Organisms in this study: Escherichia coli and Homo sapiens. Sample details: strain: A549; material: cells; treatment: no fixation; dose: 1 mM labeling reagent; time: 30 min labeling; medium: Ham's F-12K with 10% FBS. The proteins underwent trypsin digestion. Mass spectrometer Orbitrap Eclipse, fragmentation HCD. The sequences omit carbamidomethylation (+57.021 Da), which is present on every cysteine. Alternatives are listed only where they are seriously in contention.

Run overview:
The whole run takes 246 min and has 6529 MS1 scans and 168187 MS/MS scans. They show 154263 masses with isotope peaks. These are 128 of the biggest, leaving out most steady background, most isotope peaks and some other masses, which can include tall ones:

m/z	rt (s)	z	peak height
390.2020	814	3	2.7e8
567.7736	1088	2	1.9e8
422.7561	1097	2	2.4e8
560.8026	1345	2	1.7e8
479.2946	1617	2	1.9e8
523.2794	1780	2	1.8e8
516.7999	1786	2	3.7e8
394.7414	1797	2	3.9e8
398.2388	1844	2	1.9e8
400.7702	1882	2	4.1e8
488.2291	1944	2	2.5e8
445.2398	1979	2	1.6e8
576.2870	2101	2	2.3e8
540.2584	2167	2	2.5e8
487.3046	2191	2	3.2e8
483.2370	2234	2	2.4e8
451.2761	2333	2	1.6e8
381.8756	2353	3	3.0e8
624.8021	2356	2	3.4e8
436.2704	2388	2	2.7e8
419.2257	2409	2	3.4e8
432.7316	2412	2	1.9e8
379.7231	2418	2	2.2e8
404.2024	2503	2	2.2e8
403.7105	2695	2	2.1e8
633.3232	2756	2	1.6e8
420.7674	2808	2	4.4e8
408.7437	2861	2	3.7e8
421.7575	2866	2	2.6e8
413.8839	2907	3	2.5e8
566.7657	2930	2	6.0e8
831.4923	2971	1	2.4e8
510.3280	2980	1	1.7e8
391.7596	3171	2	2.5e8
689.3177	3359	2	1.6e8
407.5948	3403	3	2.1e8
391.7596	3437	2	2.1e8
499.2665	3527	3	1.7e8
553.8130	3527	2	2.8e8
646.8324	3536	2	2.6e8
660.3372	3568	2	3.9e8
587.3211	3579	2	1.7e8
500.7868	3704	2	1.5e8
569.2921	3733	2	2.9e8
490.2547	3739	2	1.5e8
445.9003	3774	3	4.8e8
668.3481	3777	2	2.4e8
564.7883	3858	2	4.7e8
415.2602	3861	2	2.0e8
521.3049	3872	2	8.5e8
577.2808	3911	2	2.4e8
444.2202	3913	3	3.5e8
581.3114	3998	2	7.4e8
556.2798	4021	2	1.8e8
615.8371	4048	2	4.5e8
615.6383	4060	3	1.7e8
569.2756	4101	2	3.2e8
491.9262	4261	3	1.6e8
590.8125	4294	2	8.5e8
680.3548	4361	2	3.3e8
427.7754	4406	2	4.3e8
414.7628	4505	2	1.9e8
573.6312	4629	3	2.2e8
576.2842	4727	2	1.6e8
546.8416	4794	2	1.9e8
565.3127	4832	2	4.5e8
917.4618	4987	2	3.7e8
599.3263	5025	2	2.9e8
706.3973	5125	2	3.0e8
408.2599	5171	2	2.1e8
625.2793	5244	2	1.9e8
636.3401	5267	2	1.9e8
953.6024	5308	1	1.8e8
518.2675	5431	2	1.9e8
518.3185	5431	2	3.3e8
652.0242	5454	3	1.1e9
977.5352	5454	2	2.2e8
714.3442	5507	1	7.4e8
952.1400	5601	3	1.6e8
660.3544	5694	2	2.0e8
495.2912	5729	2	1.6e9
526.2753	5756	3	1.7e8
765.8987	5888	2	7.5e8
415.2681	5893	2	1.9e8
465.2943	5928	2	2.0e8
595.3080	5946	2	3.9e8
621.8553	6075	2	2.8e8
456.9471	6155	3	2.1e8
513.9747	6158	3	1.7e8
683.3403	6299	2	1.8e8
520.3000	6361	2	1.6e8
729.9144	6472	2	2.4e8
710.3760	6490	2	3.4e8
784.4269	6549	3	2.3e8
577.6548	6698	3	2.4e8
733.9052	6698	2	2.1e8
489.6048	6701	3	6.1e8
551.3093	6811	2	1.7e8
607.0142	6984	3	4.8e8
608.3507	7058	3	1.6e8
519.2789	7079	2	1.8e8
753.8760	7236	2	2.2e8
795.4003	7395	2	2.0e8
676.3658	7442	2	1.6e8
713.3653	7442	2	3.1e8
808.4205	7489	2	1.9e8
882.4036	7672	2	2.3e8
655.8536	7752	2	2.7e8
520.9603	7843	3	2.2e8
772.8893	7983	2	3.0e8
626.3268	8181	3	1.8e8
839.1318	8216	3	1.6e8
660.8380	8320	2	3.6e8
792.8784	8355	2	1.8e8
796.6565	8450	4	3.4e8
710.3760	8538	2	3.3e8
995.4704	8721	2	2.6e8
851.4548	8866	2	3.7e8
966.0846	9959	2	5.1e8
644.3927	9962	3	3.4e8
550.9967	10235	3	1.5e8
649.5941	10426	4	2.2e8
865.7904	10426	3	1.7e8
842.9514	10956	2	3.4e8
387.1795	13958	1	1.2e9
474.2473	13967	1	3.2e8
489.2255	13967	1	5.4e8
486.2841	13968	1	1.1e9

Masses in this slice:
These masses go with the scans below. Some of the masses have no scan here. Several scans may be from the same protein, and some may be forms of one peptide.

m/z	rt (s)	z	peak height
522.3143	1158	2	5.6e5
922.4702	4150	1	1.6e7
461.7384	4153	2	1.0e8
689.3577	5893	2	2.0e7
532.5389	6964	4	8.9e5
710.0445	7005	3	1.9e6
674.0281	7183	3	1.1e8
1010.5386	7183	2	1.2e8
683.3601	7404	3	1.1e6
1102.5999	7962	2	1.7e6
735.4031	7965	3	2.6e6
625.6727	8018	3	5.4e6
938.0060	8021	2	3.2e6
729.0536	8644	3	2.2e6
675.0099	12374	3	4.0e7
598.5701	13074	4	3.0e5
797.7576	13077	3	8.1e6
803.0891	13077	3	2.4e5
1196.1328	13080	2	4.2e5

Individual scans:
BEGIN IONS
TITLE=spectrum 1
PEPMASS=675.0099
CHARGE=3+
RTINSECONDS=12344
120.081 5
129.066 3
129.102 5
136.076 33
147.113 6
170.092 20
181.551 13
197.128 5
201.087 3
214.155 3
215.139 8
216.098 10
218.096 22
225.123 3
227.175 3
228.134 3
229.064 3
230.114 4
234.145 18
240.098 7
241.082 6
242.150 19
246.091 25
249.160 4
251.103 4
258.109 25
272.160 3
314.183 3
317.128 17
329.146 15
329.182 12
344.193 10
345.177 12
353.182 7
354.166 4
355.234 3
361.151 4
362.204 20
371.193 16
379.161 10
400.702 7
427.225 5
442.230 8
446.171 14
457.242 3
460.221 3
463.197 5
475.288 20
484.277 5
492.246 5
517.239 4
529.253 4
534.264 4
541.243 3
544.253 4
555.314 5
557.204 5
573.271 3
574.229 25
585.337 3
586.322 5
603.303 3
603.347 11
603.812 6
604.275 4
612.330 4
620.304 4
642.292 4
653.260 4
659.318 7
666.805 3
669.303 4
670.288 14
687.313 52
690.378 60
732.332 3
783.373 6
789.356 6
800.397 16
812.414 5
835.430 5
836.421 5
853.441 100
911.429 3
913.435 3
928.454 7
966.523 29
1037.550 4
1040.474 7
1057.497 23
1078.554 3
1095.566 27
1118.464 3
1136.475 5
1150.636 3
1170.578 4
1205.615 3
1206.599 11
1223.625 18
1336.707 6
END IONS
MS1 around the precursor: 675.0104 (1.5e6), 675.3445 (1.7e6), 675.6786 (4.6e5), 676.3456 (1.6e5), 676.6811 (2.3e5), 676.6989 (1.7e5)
Peak identities: [(147.113, "y1 +K"), (234.145, "y2 +S"), (362.204, "y3 +Q"), (475.288, "y4 +I"), (603.347, "y5 +Q"), (690.378, "y6 +S"), (853.441, "y7 +Y"), (427.225, "y7^2"), (966.523, "y8 +I"), (1095.566, "y9 +E"), (1223.625, "y10 +Q"), (1336.707, "y11 +I"), (246.091, "b2 +NM"), (317.128, "b3 +A"), (446.171, "b4 +E"), (574.229, "b5 +Q"), (687.313, "b6 +I"), (800.397, "b7 +I"), (928.454, "b8 +Q"), (1057.497, "b9 +E"), (1170.578, "b10 +I"), (129.102, "y1-18"), (344.193, "y3-18"), (345.177, "y3-17"), (585.337, "y5-18"), (586.322, "y5-17"), (835.430, "y7-18"), (836.421, "y7-17"), (1205.615, "y10-18"), (1206.599, "y10-17"), (229.064, "b2-17"), (557.204, "b5-17"), (669.303, "b6-18"), (670.288, "b6-17"), (783.373, "b7-17"), (911.429, "b8-17"), (1040.474, "b9-17"), (218.096, "a2"), (659.318, "a6"), (201.087, "int AE"), (214.155, "int QI-28"), (216.098, "int SQ"), (227.175, "int II"), (230.114, "int EQ-28"), (240.098, "int EQ-18"), (242.150, "int QI"), (251.103, "int YS"), (258.109, "int EQ"), (329.146, "int AEQ"), (329.182, "int SQI"), (353.182, "int EQI-18"), (355.234, "int QII"), (361.151, "int YSQ-18"), (371.193, "int EQI"), (379.161, "int YSQ"), (442.230, "int AEQI"), (457.242, "int SQIQ"), (484.277, "int EQII"), (492.246, "int IYSQ"), (136.076, "immonium Y")]
Putative peptide: NMAEQIIQEIYSQIQSK
Est. probability: 99%
Other contenders: -
Source protein: Transketolase (TKT, P29401)

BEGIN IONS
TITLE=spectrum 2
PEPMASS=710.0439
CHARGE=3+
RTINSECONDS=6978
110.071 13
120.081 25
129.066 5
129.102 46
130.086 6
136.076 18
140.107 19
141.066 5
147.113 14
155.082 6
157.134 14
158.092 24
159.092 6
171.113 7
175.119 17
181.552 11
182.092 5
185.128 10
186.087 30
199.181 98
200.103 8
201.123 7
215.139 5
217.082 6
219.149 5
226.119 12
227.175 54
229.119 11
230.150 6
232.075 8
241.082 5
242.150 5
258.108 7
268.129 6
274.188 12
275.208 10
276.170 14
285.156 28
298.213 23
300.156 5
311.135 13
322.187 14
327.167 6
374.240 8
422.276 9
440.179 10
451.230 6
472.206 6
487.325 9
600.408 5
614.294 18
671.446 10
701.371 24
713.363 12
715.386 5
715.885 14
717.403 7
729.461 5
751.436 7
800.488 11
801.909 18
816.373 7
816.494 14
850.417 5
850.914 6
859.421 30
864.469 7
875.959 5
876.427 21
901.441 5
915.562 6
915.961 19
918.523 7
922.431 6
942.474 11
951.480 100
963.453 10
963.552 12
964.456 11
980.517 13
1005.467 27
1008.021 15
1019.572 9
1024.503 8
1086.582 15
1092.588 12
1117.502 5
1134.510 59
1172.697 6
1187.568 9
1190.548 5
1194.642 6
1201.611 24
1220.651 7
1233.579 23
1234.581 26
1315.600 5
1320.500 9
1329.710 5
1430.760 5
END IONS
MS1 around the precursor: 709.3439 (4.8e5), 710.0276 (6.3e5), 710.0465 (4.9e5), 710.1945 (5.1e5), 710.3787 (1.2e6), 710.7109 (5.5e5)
Peak identities: [(147.113, "y1 +K"), (275.208, "y2 +K"), (422.276, "y3 +F"), (751.436, "y6 +SEI"), (1086.582, "y9 +STF"), (1201.611, "y10 +N[Deamidated]"), (1329.710, "y11 +K"), (1430.760, "y12 +T"), (715.885, "y12^2"), (801.909, "y14^2 +GD"), (859.421, "y15^2 +D"), (915.961, "y16^2 +L"), (951.480, "y17^2 +A"), (1008.021, "y18^2 +I"), (227.175, "b2 +II"), (298.213, "b3 +A"), (129.102, "y1-18"), (130.086, "y1-17"), (850.417, "y15-18^2"), (942.474, "y17-18^2"), (199.181, "a2"), (300.156, "int ALD"), (120.081, "immonium F"), (850.914, "y15-18^2 isotope")]
Putative peptide: IIALDGDTKN[Deamidated]STFSEIFKK
Est. probability: 99%
Other contenders: -
Source protein: Transketolase (TKT, P29401)

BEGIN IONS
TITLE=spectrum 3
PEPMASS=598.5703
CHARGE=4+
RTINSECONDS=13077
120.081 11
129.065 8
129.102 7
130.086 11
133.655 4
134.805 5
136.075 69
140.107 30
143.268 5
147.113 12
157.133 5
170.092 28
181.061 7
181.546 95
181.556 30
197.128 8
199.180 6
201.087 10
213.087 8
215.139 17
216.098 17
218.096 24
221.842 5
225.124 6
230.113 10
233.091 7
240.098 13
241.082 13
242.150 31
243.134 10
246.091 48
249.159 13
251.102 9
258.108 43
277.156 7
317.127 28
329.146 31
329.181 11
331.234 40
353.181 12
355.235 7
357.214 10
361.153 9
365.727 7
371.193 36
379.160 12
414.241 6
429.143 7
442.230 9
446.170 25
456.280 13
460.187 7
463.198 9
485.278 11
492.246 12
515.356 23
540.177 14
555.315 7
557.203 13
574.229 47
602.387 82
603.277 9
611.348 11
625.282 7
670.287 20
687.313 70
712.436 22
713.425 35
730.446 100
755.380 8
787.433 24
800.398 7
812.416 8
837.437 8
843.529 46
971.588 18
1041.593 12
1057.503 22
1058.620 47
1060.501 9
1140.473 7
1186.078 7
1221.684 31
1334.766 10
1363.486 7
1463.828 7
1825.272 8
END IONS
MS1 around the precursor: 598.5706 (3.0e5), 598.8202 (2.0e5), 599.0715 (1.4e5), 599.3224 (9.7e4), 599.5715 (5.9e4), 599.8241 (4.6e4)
Relative to scan 1, this peptide measures about 368.24 Da heavier. Recurring here: that scan's b2, b3, b4, b5, b6, b7, b9 and y1. Shifted by that mass: scan 1's y2 to 602.387 (y4 here), y3 to 730.446 (y5 here), y4 to 843.529 (y6 here), y5 to 971.588 (y7 here), y6 to 1058.620 (y8 here).
Peak identities: [(147.113, "y1 +K"), (331.234, "y2 +K[Propionyl]"), (515.356, "y3 +K[Propionyl]"), (602.387, "y4 +S"), (730.446, "y5 +Q"), (365.727, "y5^2"), (843.529, "y6 +I"), (971.588, "y7 +Q"), (1058.620, "y8 +S"), (1221.684, "y9 +Y"), (611.348, "y9^2"), (1334.766, "y10 +I"), (246.091, "b2 +NM"), (317.127, "b3 +A"), (446.170, "b4 +E"), (574.229, "b5 +Q"), (687.313, "b6 +I"), (800.398, "b7 +I"), (1057.503, "b9 +QE"), (129.102, "y1-18"), (130.086, "y1-17"), (712.436, "y5-18"), (713.425, "y5-17"), (357.214, "y5-17^2"), (1041.593, "y8-17"), (787.433, "y12-18^2"), (429.143, "b4-17"), (557.203, "b5-17"), (670.287, "b6-17"), (218.096, "a2"), (201.087, "int AE"), (215.139, "int EI-28"), (216.098, "int SQ"), (225.124, "int EI-18"), (230.113, "int EQ-28"), (233.091, "int YS-18"), (240.098, "int EQ-18"), (242.150, "int QI"), (243.134, "int EI"), (249.159, "int IY-28"), (251.102, "int YS"), (258.108, "int EQ"), (277.156, "int IY"), (329.146, "int AEQ"), (329.181, "int SQI"), (353.181, "int EQI-18"), (355.235, "int QII"), (361.153, "int YSQ-18"), (371.193, "int EQI"), (379.160, "int YSQ"), (442.230, "int AEQI"), (456.280, "int SK[Propionyl]K[Propionyl]"), (460.187, "int MAEQ"), (492.246, "int IYSQ"), (136.075, "immonium Y")]
Putative peptide: NMAEQIIQEIYSQIQSK[Propionyl]K[Propionyl]K
Est. probability: 90%
Other contenders: -
Source protein: Transketolase (TKT, P29401)

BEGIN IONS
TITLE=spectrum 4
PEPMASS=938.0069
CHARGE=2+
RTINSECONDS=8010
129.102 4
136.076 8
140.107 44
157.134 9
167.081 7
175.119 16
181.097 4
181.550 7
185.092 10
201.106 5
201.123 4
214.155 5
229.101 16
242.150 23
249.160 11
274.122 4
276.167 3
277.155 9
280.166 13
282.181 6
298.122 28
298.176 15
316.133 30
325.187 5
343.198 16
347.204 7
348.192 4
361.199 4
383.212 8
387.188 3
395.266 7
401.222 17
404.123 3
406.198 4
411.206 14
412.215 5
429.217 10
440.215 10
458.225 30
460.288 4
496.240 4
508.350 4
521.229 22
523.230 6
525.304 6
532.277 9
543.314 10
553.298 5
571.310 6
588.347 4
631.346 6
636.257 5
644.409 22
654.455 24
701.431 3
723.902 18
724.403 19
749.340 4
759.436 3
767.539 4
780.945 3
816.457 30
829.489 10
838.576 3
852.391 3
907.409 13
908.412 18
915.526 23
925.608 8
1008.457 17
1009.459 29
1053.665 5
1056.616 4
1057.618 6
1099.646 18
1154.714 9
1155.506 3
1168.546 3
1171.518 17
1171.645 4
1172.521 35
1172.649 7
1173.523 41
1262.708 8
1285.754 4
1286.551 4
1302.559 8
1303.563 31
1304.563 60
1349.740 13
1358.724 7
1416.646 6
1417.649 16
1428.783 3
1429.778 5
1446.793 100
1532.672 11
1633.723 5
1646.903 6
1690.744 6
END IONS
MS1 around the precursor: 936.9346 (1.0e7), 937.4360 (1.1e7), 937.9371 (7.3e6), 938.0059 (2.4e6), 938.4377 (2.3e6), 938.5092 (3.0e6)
Peak identities: [(175.119, "y1 +R"), (276.167, "y2 +T"), (347.204, "y3 +A"), (460.288, "y4 +I"), (644.409, "y5 +K[Propionyl]"), (759.436, "y6 +D"), (816.457, "y7 +G"), (915.526, "y8 +V"), (1099.646, "y9 +K[Propionyl]"), (1262.708, "y10 +Y"), (1349.740, "y11 +S"), (1446.793, "y12 +P"), (723.902, "y12^2"), (1646.903, "y14 +SL"), (229.101, "b2 +MP"), (316.133, "b3 +S"), (429.217, "b4 +L"), (1428.783, "y12-18"), (1429.778, "y12-17"), (298.122, "b3-18"), (411.206, "b4-18"), (201.106, "a2"), (401.222, "a4"), (280.166, "int PSL-18"), (298.176, "int PSL"), (532.277, "int PSYK[Propionyl]"), (631.346, "int PSYK[Propionyl]V"), (136.076, "immonium Y"), (724.403, "y12^2 isotope")]
Putative peptide: MPSLPSYK[Propionyl]VGDK[Propionyl]IATR
Est. probability: 90%
Other contenders: -
Source protein: Transketolase (TKT, P29401)

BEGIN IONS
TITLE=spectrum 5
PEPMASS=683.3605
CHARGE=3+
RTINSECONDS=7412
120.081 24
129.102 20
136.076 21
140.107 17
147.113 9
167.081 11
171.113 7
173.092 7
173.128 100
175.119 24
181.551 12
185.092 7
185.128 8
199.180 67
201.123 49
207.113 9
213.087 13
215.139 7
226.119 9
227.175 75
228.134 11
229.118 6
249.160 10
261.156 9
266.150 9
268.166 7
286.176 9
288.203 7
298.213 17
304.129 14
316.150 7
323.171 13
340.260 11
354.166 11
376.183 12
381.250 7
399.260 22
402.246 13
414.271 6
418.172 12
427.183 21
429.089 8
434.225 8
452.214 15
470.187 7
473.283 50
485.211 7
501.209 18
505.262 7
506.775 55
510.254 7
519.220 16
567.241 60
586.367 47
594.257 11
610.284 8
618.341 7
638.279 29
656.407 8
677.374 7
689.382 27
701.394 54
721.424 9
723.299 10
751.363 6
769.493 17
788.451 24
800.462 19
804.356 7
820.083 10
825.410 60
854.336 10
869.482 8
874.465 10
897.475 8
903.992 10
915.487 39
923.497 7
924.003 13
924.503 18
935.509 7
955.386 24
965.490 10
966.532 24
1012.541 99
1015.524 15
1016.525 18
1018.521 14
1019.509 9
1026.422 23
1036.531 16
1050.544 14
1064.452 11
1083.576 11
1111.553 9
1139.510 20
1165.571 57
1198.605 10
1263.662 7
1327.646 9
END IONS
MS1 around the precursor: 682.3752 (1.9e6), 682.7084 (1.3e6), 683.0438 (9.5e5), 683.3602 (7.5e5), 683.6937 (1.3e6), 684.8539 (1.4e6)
Peak identities: [(175.119, "y1 +R"), (288.203, "y2 +I"), (402.246, "y3 +N"), (473.283, "y4 +A"), (586.367, "y5 +I"), (701.394, "y6 +D"), (800.462, "y7 +V"), (915.487, "y8 +S[Formyl]"), (1012.541, "y9 +P"), (506.775, "y9^2"), (1083.576, "y10 +A"), (1198.605, "y11 +D"), (1327.646, "y12 +E"), (825.410, "y15^2 +PPQ"), (227.175, "b2 +IL"), (298.213, "b3 +A"), (399.260, "b4 +T"), (721.424, "b7 +PPQ"), (965.490, "b9 +ED"), (1036.531, "b10 +A"), (897.475, "y8-18"), (381.250, "b4-18"), (1018.521, "b10-18"), (1019.509, "b10-17"), (199.180, "a2"), (268.166, "int LAT-18"), (286.176, "int LAT"), (323.171, "int PPQ"), (427.183, "int PS[Formyl]VD"), (452.214, "int PPQE"), (470.187, "int PQED"), (567.241, "int PPQED"), (638.279, "int PPQEDA")]
Putative peptide: ILATPPQEDAPS[Formyl]VDIANIR
Est. probability: 90%
Other contenders: -
Source protein: Transketolase (TKT, P29401)

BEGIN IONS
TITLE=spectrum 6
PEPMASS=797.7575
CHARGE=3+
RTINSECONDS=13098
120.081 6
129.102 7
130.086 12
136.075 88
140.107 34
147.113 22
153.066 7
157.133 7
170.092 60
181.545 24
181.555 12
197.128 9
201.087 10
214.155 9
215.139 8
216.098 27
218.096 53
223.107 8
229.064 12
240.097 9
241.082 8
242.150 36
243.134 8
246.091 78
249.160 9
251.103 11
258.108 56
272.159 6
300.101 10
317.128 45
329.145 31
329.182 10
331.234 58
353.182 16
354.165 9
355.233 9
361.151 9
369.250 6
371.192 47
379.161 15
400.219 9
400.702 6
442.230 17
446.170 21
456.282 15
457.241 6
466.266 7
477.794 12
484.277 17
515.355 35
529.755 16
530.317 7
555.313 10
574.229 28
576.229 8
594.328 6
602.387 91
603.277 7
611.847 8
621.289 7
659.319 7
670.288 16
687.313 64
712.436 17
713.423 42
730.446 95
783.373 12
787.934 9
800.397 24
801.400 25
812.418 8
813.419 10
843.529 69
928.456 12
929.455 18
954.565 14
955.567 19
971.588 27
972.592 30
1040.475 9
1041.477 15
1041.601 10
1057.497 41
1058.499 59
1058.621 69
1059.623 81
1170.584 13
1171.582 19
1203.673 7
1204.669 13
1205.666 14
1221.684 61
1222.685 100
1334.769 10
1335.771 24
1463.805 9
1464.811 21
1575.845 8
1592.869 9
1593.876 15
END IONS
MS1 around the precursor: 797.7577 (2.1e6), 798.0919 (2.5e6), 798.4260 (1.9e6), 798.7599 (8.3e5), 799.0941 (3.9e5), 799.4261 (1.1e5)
Same neutral mass as scan 3, at another charge and at about the same time. Shared peaks include that scan's y3, y4, y5, y6, y7, y8, y9 and y10.
Peak identities: [(147.113, "y1 +K"), (331.234, "y2 +K[Propionyl]"), (515.355, "y3 +K[Propionyl]"), (602.387, "y4 +S"), (730.446, "y5 +Q"), (843.529, "y6 +I"), (971.588, "y7 +Q"), (1058.621, "y8 +S"), (1221.684, "y9 +Y"), (1334.769, "y10 +I"), (1463.805, "y11 +E"), (246.091, "b2 +NM"), (317.128, "b3 +A"), (446.170, "b4 +E"), (574.229, "b5 +Q"), (687.313, "b6 +I"), (800.397, "b7 +I"), (928.456, "b8 +Q"), (1057.497, "b9 +E"), (1170.584, "b10 +I"), (129.102, "y1-18"), (130.086, "y1-17"), (712.436, "y5-18"), (713.423, "y5-17"), (954.565, "y7-17"), (1041.601, "y8-17"), (1203.673, "y9-18"), (229.064, "b2-17"), (300.101, "b3-17"), (670.288, "b6-17"), (783.373, "b7-17"), (1040.475, "b9-17"), (218.096, "a2"), (659.319, "a6"), (201.087, "int AE"), (214.155, "int QI-28"), (215.139, "int EI-28"), (216.098, "int SQ"), (223.107, "int YS-28"), (240.097, "int EQ-18"), (242.150, "int QI"), (243.134, "int EI"), (251.103, "int YS"), (258.108, "int EQ"), (272.159, "int SK[Propionyl]"), (329.145, "int AEQ"), (329.182, "int SQI"), (353.182, "int EQI-18"), (355.233, "int QII"), (361.151, "int YSQ-18"), (369.250, "int K[Propionyl]K[Propionyl]"), (371.192, "int EQI"), (379.161, "int YSQ"), (400.219, "int QSK[Propionyl]"), (442.230, "int AEQI"), (456.282, "int SK[Propionyl]K[Propionyl]"), (457.241, "int SQIQ"), (484.277, "int EQII"), (136.075, "immonium Y"), (801.400, "b7 isotope"), (972.592, "y7 isotope"), (1059.623, "y8 isotope"), (1171.582, "b10 isotope")]
Putative peptide: NMAEQIIQEIYSQIQSK[Propionyl]K[Propionyl]K
Est. probability: 90%
Other contenders: -
Source protein: Transketolase (TKT, P29401)

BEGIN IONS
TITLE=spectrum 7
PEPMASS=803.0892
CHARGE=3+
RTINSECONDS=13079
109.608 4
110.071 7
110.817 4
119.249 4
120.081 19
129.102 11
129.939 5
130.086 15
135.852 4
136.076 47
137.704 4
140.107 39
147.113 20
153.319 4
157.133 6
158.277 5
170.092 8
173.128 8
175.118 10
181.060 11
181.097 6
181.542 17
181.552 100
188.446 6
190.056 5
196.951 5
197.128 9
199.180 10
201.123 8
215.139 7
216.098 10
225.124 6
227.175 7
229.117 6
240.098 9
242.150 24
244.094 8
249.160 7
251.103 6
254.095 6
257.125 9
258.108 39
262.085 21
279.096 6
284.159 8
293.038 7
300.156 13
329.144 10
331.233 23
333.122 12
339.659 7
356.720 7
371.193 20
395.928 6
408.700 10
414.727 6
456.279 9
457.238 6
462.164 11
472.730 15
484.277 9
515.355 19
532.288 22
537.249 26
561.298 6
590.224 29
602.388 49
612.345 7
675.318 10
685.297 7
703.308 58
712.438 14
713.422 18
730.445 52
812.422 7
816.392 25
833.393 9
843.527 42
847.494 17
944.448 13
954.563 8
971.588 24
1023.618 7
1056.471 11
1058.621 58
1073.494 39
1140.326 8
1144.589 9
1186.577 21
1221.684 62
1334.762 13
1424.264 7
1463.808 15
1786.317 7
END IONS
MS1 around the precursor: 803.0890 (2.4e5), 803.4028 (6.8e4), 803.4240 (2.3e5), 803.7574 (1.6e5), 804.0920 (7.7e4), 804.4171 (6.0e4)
Against scan 3, this peptide measures about 15.99 Da heavier. The peaks in common include scan 3's y3, y4, y5, y6, y7, y8, y9 and y10. Moved by the same mass: that scan's b2 to 262.085, b3 to 333.122, b4 to 462.164, b5 to 590.224, b6 to 703.308.
Peak identities: [(147.113, "y1 +K"), (331.233, "y2 +K[Propionyl]"), (515.355, "y3 +K[Propionyl]"), (602.388, "y4 +S"), (730.445, "y5 +Q"), (843.527, "y6 +I"), (971.588, "y7 +Q"), (1058.621, "y8 +S"), (1221.684, "y9 +Y"), (1334.762, "y10 +I"), (1463.808, "y11 +E"), (262.085, "b2 +NM[Oxidation]"), (333.122, "b3 +A"), (462.164, "b4 +E"), (590.224, "b5 +Q"), (703.308, "b6 +I"), (816.392, "b7 +I"), (944.448, "b8 +Q"), (1073.494, "b9 +E"), (1186.577, "b10 +I"), (129.102, "y1-18"), (130.086, "y1-17"), (712.438, "y5-18"), (713.422, "y5-17"), (356.720, "y5-18^2"), (954.563, "y7-17"), (685.297, "b6-18"), (1056.471, "b9-17"), (199.180, "int II-28"), (216.098, "int SQ"), (227.175, "int II"), (240.098, "int EQ-18"), (242.150, "int QI"), (251.103, "int YS"), (258.108, "int EQ"), (329.144, "int AEQ"), (371.193, "int EQI"), (456.279, "int SK[Propionyl]K[Propionyl]"), (457.238, "int SQIQ"), (484.277, "int EQII"), (136.076, "immonium Y")]
Putative peptide: NM[Oxidation]AEQIIQEIYSQIQSK[Propionyl]K[Propionyl]K
Est. probability: 90%
Other contenders: -
Source protein: Transketolase (TKT, P29401)

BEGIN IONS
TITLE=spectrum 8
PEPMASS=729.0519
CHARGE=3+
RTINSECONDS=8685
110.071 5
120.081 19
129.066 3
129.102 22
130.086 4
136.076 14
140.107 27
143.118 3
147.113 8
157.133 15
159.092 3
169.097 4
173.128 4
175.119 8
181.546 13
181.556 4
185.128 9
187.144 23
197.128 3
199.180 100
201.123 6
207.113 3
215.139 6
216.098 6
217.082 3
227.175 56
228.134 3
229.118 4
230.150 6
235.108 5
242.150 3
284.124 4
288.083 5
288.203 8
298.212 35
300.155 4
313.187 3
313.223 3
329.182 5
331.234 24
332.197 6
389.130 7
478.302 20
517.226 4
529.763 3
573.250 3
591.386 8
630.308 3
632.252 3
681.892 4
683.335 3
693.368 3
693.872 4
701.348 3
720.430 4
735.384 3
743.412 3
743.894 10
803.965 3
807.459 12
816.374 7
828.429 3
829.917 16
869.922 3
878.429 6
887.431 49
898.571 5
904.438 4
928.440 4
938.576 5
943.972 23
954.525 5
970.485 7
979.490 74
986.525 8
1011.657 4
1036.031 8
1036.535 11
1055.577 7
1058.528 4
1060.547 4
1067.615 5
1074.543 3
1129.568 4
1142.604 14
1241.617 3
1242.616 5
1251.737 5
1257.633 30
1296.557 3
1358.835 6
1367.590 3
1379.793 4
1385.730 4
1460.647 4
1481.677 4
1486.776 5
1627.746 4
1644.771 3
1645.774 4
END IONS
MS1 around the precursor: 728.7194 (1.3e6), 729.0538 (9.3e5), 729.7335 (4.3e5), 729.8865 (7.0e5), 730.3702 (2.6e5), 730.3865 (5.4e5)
Peak identities: [(147.113, "y1 +K"), (331.234, "y2 +K[Propionyl]"), (478.302, "y3 +F"), (591.386, "y4 +I"), (720.430, "y5 +E"), (807.459, "y6 +S"), (954.525, "y7 +F"), (1055.577, "y8 +T"), (1142.604, "y9 +S"), (1257.633, "y10 +N[Deamidated]"), (1385.730, "y11 +K"), (693.368, "y11^2"), (1486.776, "y12 +T"), (743.894, "y12^2"), (829.917, "y14^2 +GD"), (887.431, "y15^2 +D"), (943.972, "y16^2 +L"), (979.490, "y17^2 +A"), (1036.031, "y18^2 +I"), (227.175, "b2 +II"), (298.212, "b3 +A"), (1129.568, "b11"), (129.102, "y1-18"), (130.086, "y1-17"), (313.223, "y2-18"), (735.384, "y12-17^2"), (878.429, "y15-18^2"), (970.485, "y17-18^2"), (199.180, "a2"), (157.133, "int IA-28"), (185.128, "int IA"), (201.123, "int LD-28"), (207.113, "int FS-28"), (217.082, "int DT"), (229.118, "int LD"), (230.150, "int TK"), (235.108, "int FS"), (288.083, "int DGD"), (300.155, "int ALD"), (332.197, "int FK[Propionyl]"), (389.130, "int DGDT"), (120.081, "immonium F"), (693.872, "y11^2 isotope"), (1036.535, "y18^2 isotope")]
Putative peptide: IIALDGDTKN[Deamidated]STFSEIFK[Propionyl]K selected as M+1
Est. probability: 90%
Other contenders: -
Source protein: Transketolase (TKT, P29401)

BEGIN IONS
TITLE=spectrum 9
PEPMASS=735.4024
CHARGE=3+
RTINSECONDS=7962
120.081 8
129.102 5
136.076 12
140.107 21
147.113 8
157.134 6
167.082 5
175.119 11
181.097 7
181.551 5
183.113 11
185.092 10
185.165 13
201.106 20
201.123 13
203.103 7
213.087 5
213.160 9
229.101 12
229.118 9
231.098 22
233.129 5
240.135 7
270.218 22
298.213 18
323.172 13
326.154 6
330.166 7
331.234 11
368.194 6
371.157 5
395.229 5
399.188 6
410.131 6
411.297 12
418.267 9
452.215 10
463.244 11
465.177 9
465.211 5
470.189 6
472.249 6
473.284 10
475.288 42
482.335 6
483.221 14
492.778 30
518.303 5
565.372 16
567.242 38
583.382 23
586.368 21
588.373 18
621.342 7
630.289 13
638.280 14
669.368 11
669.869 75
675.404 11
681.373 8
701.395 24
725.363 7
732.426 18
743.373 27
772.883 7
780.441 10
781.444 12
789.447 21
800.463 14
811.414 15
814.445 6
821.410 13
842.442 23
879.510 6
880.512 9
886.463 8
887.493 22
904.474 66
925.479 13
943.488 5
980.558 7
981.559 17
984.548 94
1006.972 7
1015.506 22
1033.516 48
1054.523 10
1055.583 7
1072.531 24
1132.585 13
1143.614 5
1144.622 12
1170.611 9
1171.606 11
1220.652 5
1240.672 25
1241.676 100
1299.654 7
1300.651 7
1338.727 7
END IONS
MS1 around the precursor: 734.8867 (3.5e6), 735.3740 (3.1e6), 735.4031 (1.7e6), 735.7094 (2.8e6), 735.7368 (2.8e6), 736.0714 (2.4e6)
Compared with scan 5, this peptide measures about 156.13 Da heavier. The peaks in common include scan 5's y1, y4, y5, y6 and y7.
Peak identities: [(175.119, "y1 +R"), (473.284, "y4 +ANI"), (586.368, "y5 +I"), (701.395, "y6 +D"), (800.463, "y7 +V"), (887.493, "y8 +S"), (984.548, "y9 +P"), (492.778, "y9^2"), (1055.583, "y10 +A"), (1170.611, "y11 +D"), (1299.654, "y12 +E"), (811.414, "y15^2 +PPQ"), (298.213, "b2 +K[Propionyl]I"), (411.297, "b3 +L"), (482.335, "b4 +A"), (583.382, "b5 +T"), (1220.652, "b11"), (565.372, "b5-18"), (1132.585, "b10-17"), (157.134, "a1"), (270.218, "a2"), (323.172, "int PPQ"), (371.157, "int DAPS"), (399.188, "int PSVD"), (452.215, "int PPQE"), (470.189, "int PQED"), (567.242, "int PPQED"), (638.280, "int PPQEDA"), (1171.606, "y11 isotope"), (1300.651, "y12 isotope")]
Putative peptide: K[Propionyl]ILATPPQEDAPSVDIANIR
Est. probability: 90%
Other contenders: -
Source protein: Transketolase (TKT, P29401)

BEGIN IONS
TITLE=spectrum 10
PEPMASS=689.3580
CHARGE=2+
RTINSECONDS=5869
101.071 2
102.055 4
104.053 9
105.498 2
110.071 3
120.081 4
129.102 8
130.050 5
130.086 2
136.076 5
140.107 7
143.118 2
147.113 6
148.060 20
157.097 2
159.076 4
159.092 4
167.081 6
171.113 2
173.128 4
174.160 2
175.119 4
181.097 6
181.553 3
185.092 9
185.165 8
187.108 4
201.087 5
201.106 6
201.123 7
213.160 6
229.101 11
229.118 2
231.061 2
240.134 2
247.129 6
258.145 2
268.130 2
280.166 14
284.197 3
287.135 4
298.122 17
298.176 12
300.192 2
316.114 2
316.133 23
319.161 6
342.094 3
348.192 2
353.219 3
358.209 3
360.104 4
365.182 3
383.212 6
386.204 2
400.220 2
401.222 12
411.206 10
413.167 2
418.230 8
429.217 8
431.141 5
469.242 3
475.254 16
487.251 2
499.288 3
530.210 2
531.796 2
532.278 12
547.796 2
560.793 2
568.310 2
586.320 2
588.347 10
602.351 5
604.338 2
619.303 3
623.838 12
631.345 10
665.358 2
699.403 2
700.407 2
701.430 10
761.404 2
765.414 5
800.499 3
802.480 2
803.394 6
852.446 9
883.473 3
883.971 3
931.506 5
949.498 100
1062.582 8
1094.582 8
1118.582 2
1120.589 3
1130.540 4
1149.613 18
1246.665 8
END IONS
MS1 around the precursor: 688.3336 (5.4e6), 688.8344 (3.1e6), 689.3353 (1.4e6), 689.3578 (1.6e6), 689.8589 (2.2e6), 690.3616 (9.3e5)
Against scan 4, this peptide measures about 497.30 Da lighter. Recurring here: scan 4's b2, b3 and b4. Shifted by that mass: that scan's y5 to 147.113 (y1 here), y7 to 319.161 (y3 here), y8 to 418.230 (y4 here), y9 to 602.351 (y5 here), y10 to 765.414 (y6 here).
Peak identities: [(147.113, "y1 +K"), (319.161, "y3 +GD"), (418.230, "y4 +V"), (602.351, "y5 +K[Propionyl]"), (765.414, "y6 +Y"), (383.212, "y6^2"), (852.446, "y7 +S"), (949.498, "y8 +P"), (475.254, "y8^2"), (1062.582, "y9 +L"), (531.796, "y9^2"), (1149.613, "y10 +S"), (1246.665, "y11 +P"), (623.838, "y11^2"), (229.101, "b2 +MP"), (316.133, "b3 +S"), (429.217, "b4 +L"), (129.102, "y1-18"), (130.086, "y1-17"), (400.220, "y4-18"), (298.122, "b3-18"), (411.206, "b4-18"), (201.106, "a2"), (401.222, "a4"), (157.097, "int VG"), (167.081, "int PS-18"), (173.128, "int SL-28"), (185.092, "int PS"), (201.123, "int SL"), (280.166, "int PSL-18"), (284.197, "int K[Propionyl]V"), (298.176, "int PSL"), (348.192, "int YK[Propionyl]"), (532.278, "int PSYK[Propionyl]"), (631.345, "int PSYK[Propionyl]V"), (104.053, "immonium M"), (136.076, "immonium Y")]
Putative peptide: MPSLPSYK[Propionyl]VGDK
Est. probability: 90%
Other contenders: -
Source protein: Transketolase (TKT, P29401)

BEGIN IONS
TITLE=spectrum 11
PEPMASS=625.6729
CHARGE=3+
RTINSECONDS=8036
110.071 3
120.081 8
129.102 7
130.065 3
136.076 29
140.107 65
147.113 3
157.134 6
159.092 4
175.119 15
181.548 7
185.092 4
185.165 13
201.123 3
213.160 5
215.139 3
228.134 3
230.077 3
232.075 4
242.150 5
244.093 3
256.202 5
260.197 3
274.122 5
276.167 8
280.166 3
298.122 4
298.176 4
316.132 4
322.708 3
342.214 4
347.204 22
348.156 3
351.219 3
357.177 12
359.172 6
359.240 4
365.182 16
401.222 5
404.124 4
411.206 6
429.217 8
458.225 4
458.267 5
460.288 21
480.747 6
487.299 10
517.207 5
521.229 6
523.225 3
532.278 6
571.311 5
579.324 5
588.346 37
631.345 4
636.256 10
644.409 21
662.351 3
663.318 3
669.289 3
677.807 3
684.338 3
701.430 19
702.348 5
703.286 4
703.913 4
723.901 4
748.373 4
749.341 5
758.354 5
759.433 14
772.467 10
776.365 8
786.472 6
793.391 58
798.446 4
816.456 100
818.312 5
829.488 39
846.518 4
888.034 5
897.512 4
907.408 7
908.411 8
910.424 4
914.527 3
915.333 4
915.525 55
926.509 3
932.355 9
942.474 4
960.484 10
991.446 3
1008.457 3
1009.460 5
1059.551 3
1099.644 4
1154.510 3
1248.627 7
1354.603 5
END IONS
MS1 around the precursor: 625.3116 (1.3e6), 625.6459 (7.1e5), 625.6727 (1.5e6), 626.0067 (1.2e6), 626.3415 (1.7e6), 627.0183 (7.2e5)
The same neutral mass as scan 4, in a different charge state and at about the same time. Shared peaks include that scan's y3, y4, y5, y6, y7, y8, y9 and y12^2.
Peak identities: [(175.119, "y1 +R"), (276.167, "y2 +T"), (347.204, "y3 +A"), (460.288, "y4 +I"), (644.409, "y5 +K[Propionyl]"), (322.708, "y5^2"), (759.433, "y6 +D"), (816.456, "y7 +G"), (915.525, "y8 +V"), (458.267, "y8^2"), (1099.644, "y9 +K[Propionyl]"), (723.901, "y12^2 +PSY"), (316.132, "b3 +MPS"), (429.217, "b4 +L"), (776.365, "b7 +PSY"), (960.484, "b8 +K[Propionyl]"), (480.747, "b8^2"), (1059.551, "b9 +V"), (798.446, "y7-18"), (897.512, "y8-18"), (298.122, "b3-18"), (411.206, "b4-18"), (758.354, "b7-18"), (942.474, "b8-18"), (401.222, "a4"), (748.373, "a7"), (280.166, "int PSL-18"), (298.176, "int PSL"), (348.156, "int PSY"), (357.177, "int GDK[Propionyl]"), (532.278, "int PSYK[Propionyl]"), (631.345, "int PSYK[Propionyl]V"), (136.076, "immonium Y")]
Putative peptide: MPSLPSYK[Propionyl]VGDK[Propionyl]IATR
Est. probability: 90%
Other contenders: -
Source protein: Transketolase (TKT, P29401)

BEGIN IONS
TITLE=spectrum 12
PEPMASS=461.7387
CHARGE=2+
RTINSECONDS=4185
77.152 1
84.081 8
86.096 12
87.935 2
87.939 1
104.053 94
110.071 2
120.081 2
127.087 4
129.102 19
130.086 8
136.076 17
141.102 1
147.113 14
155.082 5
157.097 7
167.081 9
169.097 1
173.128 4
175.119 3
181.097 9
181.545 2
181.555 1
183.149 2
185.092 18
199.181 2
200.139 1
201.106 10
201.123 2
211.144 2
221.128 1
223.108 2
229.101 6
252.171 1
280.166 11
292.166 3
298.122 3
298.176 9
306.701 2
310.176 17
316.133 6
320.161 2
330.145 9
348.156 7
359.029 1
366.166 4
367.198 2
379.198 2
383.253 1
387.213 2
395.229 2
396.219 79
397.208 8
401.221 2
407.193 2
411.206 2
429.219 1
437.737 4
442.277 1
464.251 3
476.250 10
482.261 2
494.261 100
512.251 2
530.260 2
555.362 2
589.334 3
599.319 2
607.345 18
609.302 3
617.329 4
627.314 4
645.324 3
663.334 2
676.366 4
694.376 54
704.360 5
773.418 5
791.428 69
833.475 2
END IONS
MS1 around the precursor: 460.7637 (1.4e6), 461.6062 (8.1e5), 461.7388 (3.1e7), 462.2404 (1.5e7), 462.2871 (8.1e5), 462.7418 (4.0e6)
Against scan 10, the neutral mass is about 455.24 Da lighter. Recurring here: scan 10's b2, b3, b4 and y1. Shifted by that mass: that scan's y6 to 310.176 (y2 here), y7 to 397.208 (y3 here), y8 to 494.261 (y4 here), y9 to 607.345 (y5 here), y10 to 694.376 (y6 here).
Peak identities: [(147.113, "y1 +K"), (310.176, "y2 +Y"), (397.208, "y3 +S"), (494.261, "y4 +P"), (607.345, "y5 +L"), (694.376, "y6 +S"), (791.428, "y7 +P"), (396.219, "y7^2"), (229.101, "b2 +MP"), (316.133, "b3 +S"), (429.219, "b4 +L"), (129.102, "y1-18"), (130.086, "y1-17"), (292.166, "y2-18"), (379.198, "y3-18"), (476.250, "y4-18"), (589.334, "y5-18"), (676.366, "y6-18"), (773.418, "y7-18"), (387.213, "y7-18^2"), (298.122, "b3-18"), (411.206, "b4-18"), (201.106, "a2"), (401.221, "a4"), (157.097, "int PS-28"), (167.081, "int PS-18"), (173.128, "int SL-28"), (183.149, "int LP-28"), (185.092, "int PS"), (201.123, "int SL"), (211.144, "int LP"), (280.166, "int PSL-18"), (298.176, "int PSL"), (330.145, "int PSY-18"), (348.156, "int PSY"), (395.229, "int PSLP"), (482.261, "int PSLPS"), (645.324, "int PSLPSY"), (84.081, "immonium K-17"), (86.096, "immonium L/I"), (104.053, "immonium M"), (136.076, "immonium Y")]
Putative peptide: MPSLPSYK
Est. probability: 99%
Other contenders: -
Source protein: Transketolase (TKT, P29401)

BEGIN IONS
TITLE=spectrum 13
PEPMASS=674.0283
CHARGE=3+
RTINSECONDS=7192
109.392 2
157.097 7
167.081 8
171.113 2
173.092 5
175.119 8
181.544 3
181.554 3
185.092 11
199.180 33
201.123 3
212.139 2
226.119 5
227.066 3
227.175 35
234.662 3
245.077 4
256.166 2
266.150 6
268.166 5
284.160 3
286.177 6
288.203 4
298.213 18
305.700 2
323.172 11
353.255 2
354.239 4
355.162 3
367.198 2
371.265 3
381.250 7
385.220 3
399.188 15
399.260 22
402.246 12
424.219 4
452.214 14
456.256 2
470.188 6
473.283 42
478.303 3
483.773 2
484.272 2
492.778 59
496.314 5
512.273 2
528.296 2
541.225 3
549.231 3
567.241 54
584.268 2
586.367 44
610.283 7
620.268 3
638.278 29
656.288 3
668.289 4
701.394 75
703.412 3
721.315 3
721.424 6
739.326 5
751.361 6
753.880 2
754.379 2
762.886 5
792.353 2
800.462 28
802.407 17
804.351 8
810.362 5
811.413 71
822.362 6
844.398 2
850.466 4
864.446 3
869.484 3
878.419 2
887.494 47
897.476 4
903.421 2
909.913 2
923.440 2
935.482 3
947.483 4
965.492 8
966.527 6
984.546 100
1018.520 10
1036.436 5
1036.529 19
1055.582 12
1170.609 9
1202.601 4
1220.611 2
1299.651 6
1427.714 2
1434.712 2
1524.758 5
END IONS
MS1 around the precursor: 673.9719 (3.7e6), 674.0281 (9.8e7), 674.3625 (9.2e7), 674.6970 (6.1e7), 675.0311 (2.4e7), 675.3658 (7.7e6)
Compared with scan 5, the neutral mass is about 28.00 Da lighter. Recurring here: scan 5's b10, y1, y2, y3, y4, y5, y6 and y7. Shifted by that mass, divided by the ion's charge: that scan's y8 to 887.494, y9 to 984.546, y9^2 to 492.778, y10 to 1055.582, y11 to 1170.609.
Peak identities: [(175.119, "y1 +R"), (288.203, "y2 +I"), (402.246, "y3 +N"), (473.283, "y4 +A"), (586.367, "y5 +I"), (701.394, "y6 +D"), (800.462, "y7 +V"), (887.494, "y8 +S"), (984.546, "y9 +P"), (492.778, "y9^2"), (1055.582, "y10 +A"), (528.296, "y10^2"), (1170.609, "y11 +D"), (1299.651, "y12 +E"), (1427.714, "y13 +Q"), (1524.758, "y14 +P"), (762.886, "y14^2"), (811.413, "y15^2 +P"), (227.175, "b2 +IL"), (298.213, "b3 +A"), (399.260, "b4 +T"), (496.314, "b5 +P"), (721.424, "b7 +PQ"), (850.466, "b8 +E"), (965.492, "b9 +D"), (1036.529, "b10 +A"), (1220.611, "b12 +PS"), (1434.712, "b14 +VD"), (385.220, "y3-17"), (456.256, "y4-17"), (869.484, "y8-18"), (483.773, "y9-18^2"), (753.880, "y14-18^2"), (754.379, "y14-17^2"), (802.407, "y15-18^2"), (381.250, "b4-18"), (478.303, "b5-18"), (703.412, "b7-18"), (947.483, "b9-18"), (1018.520, "b10-18"), (1202.601, "b12-18"), (199.180, "a2"), (371.265, "a4"), (157.097, "int PS-28"), (167.081, "int PS-18"), (173.092, "int AT"), (185.092, "int PS"), (226.119, "int PQ"), (227.066, "int ED-18"), (245.077, "int ED"), (266.150, "int PSV-18"), (268.166, "int LAT-18"), (284.160, "int PSV"), (286.177, "int LAT"), (323.172, "int PPQ"), (355.162, "int PQE"), (367.198, "int ATPP"), (399.188, "int PSVD"), (424.219, "int TPPQ"), (452.214, "int PPQE"), (470.188, "int PQED"), (512.273, "int PSVDI"), (541.225, "int PQEDA"), (567.241, "int PPQED"), (638.278, "int PPQEDA"), (484.272, "y9-18^2 isotope")]
Putative peptide: ILATPPQEDAPSVDIANIR
Est. probability: 99%
Other contenders: -
Source protein: Transketolase (TKT, P29401)

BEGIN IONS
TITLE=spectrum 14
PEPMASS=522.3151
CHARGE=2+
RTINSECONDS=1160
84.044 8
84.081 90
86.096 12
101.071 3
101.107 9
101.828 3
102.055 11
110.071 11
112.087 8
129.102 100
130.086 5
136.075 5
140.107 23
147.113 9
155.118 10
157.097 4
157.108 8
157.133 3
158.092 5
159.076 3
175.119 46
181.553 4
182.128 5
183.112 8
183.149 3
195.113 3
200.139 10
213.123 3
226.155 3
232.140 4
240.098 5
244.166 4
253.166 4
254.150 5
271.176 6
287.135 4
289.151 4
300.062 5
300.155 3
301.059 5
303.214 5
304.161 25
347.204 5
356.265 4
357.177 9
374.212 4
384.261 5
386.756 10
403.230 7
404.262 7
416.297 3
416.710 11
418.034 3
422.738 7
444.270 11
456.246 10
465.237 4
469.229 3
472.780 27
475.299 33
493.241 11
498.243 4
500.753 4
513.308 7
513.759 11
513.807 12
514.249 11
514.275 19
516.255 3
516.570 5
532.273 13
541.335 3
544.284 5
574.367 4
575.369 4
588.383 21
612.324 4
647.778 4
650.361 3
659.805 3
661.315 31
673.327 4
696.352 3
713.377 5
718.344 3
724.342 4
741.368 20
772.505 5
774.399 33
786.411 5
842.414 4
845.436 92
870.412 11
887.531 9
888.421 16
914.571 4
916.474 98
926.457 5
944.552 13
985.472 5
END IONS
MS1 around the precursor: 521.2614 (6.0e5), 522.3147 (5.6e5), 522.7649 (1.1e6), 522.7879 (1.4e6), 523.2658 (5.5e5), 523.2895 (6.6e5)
Peak identities: [(147.113, "y1 +K"), (303.214, "y2 +R"), (404.262, "y3 +T"), (475.299, "y4 +A"), (588.383, "y5 +I"), (772.505, "y6 +K[Propionyl]"), (386.756, "y6^2"), (887.531, "y7 +D"), (444.270, "y7^2"), (944.552, "y8 +G"), (472.780, "y8^2"), (157.097, "b2 +VG"), (456.246, "b4 +DK[Propionyl]"), (130.086, "y1-17"), (129.102, "a2"), (513.308, "precursor-18^2"), (357.177, "int GDK[Propionyl]"), (84.081, "immonium K-17"), (86.096, "immonium L/I"), (101.107, "immonium K"), (112.087, "immonium R-17")]
Putative peptide: VGDK[Propionyl]IATRK
Est. probability: 90%
Other contenders: -
Source protein: Transketolase (TKT, P29401) (or a close relative)

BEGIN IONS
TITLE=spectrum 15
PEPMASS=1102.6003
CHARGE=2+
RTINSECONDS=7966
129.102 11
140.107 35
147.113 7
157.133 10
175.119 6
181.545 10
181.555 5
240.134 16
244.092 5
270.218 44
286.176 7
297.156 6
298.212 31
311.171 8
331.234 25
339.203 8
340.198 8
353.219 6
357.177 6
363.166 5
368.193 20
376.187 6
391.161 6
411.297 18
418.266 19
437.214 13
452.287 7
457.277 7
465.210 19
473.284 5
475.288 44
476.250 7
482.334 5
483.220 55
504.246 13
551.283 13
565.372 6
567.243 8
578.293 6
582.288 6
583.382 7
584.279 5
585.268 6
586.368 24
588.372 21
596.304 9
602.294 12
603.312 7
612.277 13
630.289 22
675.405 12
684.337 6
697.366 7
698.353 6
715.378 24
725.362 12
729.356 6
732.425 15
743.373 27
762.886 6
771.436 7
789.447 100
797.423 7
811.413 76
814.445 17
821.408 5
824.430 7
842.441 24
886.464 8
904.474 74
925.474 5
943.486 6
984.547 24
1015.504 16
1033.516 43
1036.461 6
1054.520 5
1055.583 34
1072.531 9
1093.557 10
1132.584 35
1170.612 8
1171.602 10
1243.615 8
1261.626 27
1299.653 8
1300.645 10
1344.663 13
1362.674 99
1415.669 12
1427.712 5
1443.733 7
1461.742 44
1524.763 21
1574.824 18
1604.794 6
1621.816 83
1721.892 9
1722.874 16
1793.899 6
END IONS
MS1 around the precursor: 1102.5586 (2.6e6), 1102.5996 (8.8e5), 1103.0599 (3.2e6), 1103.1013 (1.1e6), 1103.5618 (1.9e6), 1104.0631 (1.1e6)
The same neutral mass as scan 9, in a different charge state and at about the same time. Recurring here: that scan's y1, y4, y5, y9, y10, y11, y12 and y15^2.
Peak identities: [(175.119, "y1 +R"), (473.284, "y4 +ANI"), (586.368, "y5 +I"), (984.547, "y9"), (1055.583, "y10 +A"), (1170.612, "y11 +D"), (1299.653, "y12 +E"), (1427.712, "y13 +Q"), (1524.763, "y14 +P"), (762.886, "y14^2"), (1621.816, "y15 +P"), (811.413, "y15^2"), (1722.874, "y16 +T"), (1793.899, "y17 +A"), (298.212, "b2 +K[Propionyl]I"), (411.297, "b3 +L"), (482.334, "b4 +A"), (583.382, "b5 +T"), (1604.794, "y15-17"), (565.372, "b5-18"), (1132.584, "b10-17"), (157.133, "a1"), (270.218, "a2"), (286.176, "int LAT"), (567.243, "int PPQED")]
Putative peptide: K[Propionyl]ILATPPQEDAPSVDIANIR
Est. probability: 90%
Other contenders: -
Source protein: Transketolase (TKT, P29401)

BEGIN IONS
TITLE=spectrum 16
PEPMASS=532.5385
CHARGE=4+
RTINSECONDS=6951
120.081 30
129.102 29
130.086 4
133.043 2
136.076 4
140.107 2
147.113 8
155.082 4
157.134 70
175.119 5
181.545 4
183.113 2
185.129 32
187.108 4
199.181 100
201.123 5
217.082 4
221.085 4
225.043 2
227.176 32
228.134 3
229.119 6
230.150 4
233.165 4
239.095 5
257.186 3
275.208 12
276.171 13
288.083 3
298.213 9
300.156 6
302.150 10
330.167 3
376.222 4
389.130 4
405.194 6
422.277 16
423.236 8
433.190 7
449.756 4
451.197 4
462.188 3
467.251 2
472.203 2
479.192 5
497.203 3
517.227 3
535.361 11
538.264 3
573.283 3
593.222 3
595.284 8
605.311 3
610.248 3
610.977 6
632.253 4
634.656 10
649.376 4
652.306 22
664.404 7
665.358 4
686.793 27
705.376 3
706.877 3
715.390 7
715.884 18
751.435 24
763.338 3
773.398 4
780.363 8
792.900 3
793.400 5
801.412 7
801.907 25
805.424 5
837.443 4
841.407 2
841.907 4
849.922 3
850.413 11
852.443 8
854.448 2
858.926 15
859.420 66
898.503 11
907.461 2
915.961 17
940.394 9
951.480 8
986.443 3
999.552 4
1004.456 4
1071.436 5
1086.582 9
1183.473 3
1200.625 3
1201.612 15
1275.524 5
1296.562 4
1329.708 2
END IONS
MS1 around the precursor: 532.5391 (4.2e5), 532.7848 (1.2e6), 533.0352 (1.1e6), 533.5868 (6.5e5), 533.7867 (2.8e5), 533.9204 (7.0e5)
Relative to scan 2, this peptide measures about 0.98 Da lighter. The peaks in common include that scan's b2, b3, y1, y2, y3, y6 and y9. Shifted by that mass, divided by the ion's charge: scan 2's y10 to 1200.625, y12^2 to 715.390, y14^2 to 801.412, y15^2 to 858.926.
Peak identities: [(147.113, "y1 +K"), (275.208, "y2 +K"), (422.277, "y3 +F"), (535.361, "y4 +I"), (664.404, "y5 +E"), (751.435, "y6 +S"), (376.222, "y6^2"), (898.503, "y7 +F"), (449.756, "y7^2"), (999.552, "y8 +T"), (1086.582, "y9 +S"), (1200.625, "y10 +N"), (715.390, "y12^2 +TK"), (801.412, "y14^2 +GD"), (858.926, "y15^2 +D"), (227.176, "b2 +II"), (298.213, "b3 +A"), (129.102, "y1-18"), (130.086, "y1-17"), (706.877, "y12-17^2"), (792.900, "y14-17^2"), (849.922, "y15-18^2"), (850.413, "y15-17^2"), (199.181, "a2"), (288.083, "int DGD"), (300.156, "int ALD"), (330.167, "int SEI"), (389.130, "int DGDT"), (120.081, "immonium F"), (793.400, "y14-17^2 isotope")]
Putative peptide: IIALDGDTKNSTFSEIFKK
Est. probability: 99%
Other contenders: -
Source protein: Transketolase (TKT, P29401)

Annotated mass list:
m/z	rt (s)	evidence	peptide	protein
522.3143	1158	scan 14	VGDK[Propionyl]IATRK	TKT (or a close relative)
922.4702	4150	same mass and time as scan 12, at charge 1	MPSLPSYK	TKT
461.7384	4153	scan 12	MPSLPSYK	TKT
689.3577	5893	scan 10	MPSLPSYK[Propionyl]VGDK	TKT
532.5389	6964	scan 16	IIALDGDTKNSTFSEIFKK	TKT
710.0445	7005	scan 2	IIALDGDTKN[Deamidated]STFSEIFKK	TKT
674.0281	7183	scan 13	ILATPPQEDAPSVDIANIR	TKT
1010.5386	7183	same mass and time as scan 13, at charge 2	ILATPPQEDAPSVDIANIR	TKT
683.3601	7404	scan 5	ILATPPQEDAPS[Formyl]VDIANIR	TKT
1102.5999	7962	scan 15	K[Propionyl]ILATPPQEDAPSVDIANIR	TKT
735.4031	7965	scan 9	K[Propionyl]ILATPPQEDAPSVDIANIR	TKT
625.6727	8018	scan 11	MPSLPSYK[Propionyl]VGDK[Propionyl]IATR	TKT
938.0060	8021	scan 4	MPSLPSYK[Propionyl]VGDK[Propionyl]IATR	TKT
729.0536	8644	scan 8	IIALDGDTKN[Deamidated]STFSEIFK[Propionyl]K selected as M+1	TKT
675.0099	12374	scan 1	NMAEQIIQEIYSQIQSK	TKT
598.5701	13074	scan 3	NMAEQIIQEIYSQIQSK[Propionyl]K[Propionyl]K	TKT
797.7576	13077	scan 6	NMAEQIIQEIYSQIQSK[Propionyl]K[Propionyl]K	TKT
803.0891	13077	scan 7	NM[Oxidation]AEQIIQEIYSQIQSK[Propionyl]K[Propionyl]K	TKT
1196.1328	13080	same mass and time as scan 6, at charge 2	NMAEQIIQEIYSQIQSK[Propionyl]K[Propionyl]K	TKT

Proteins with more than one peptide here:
- Scans 1, 2, 3, 4, 5, 6, 7, 8, 9, 10, 11, 12, 13, 14, 15 and 16: 9 peptides of Transketolase (TKT, P29401). These scans cover residues 265-319 and 335-353 of its 623 residues. 1 of the peptides could also come from a close relative.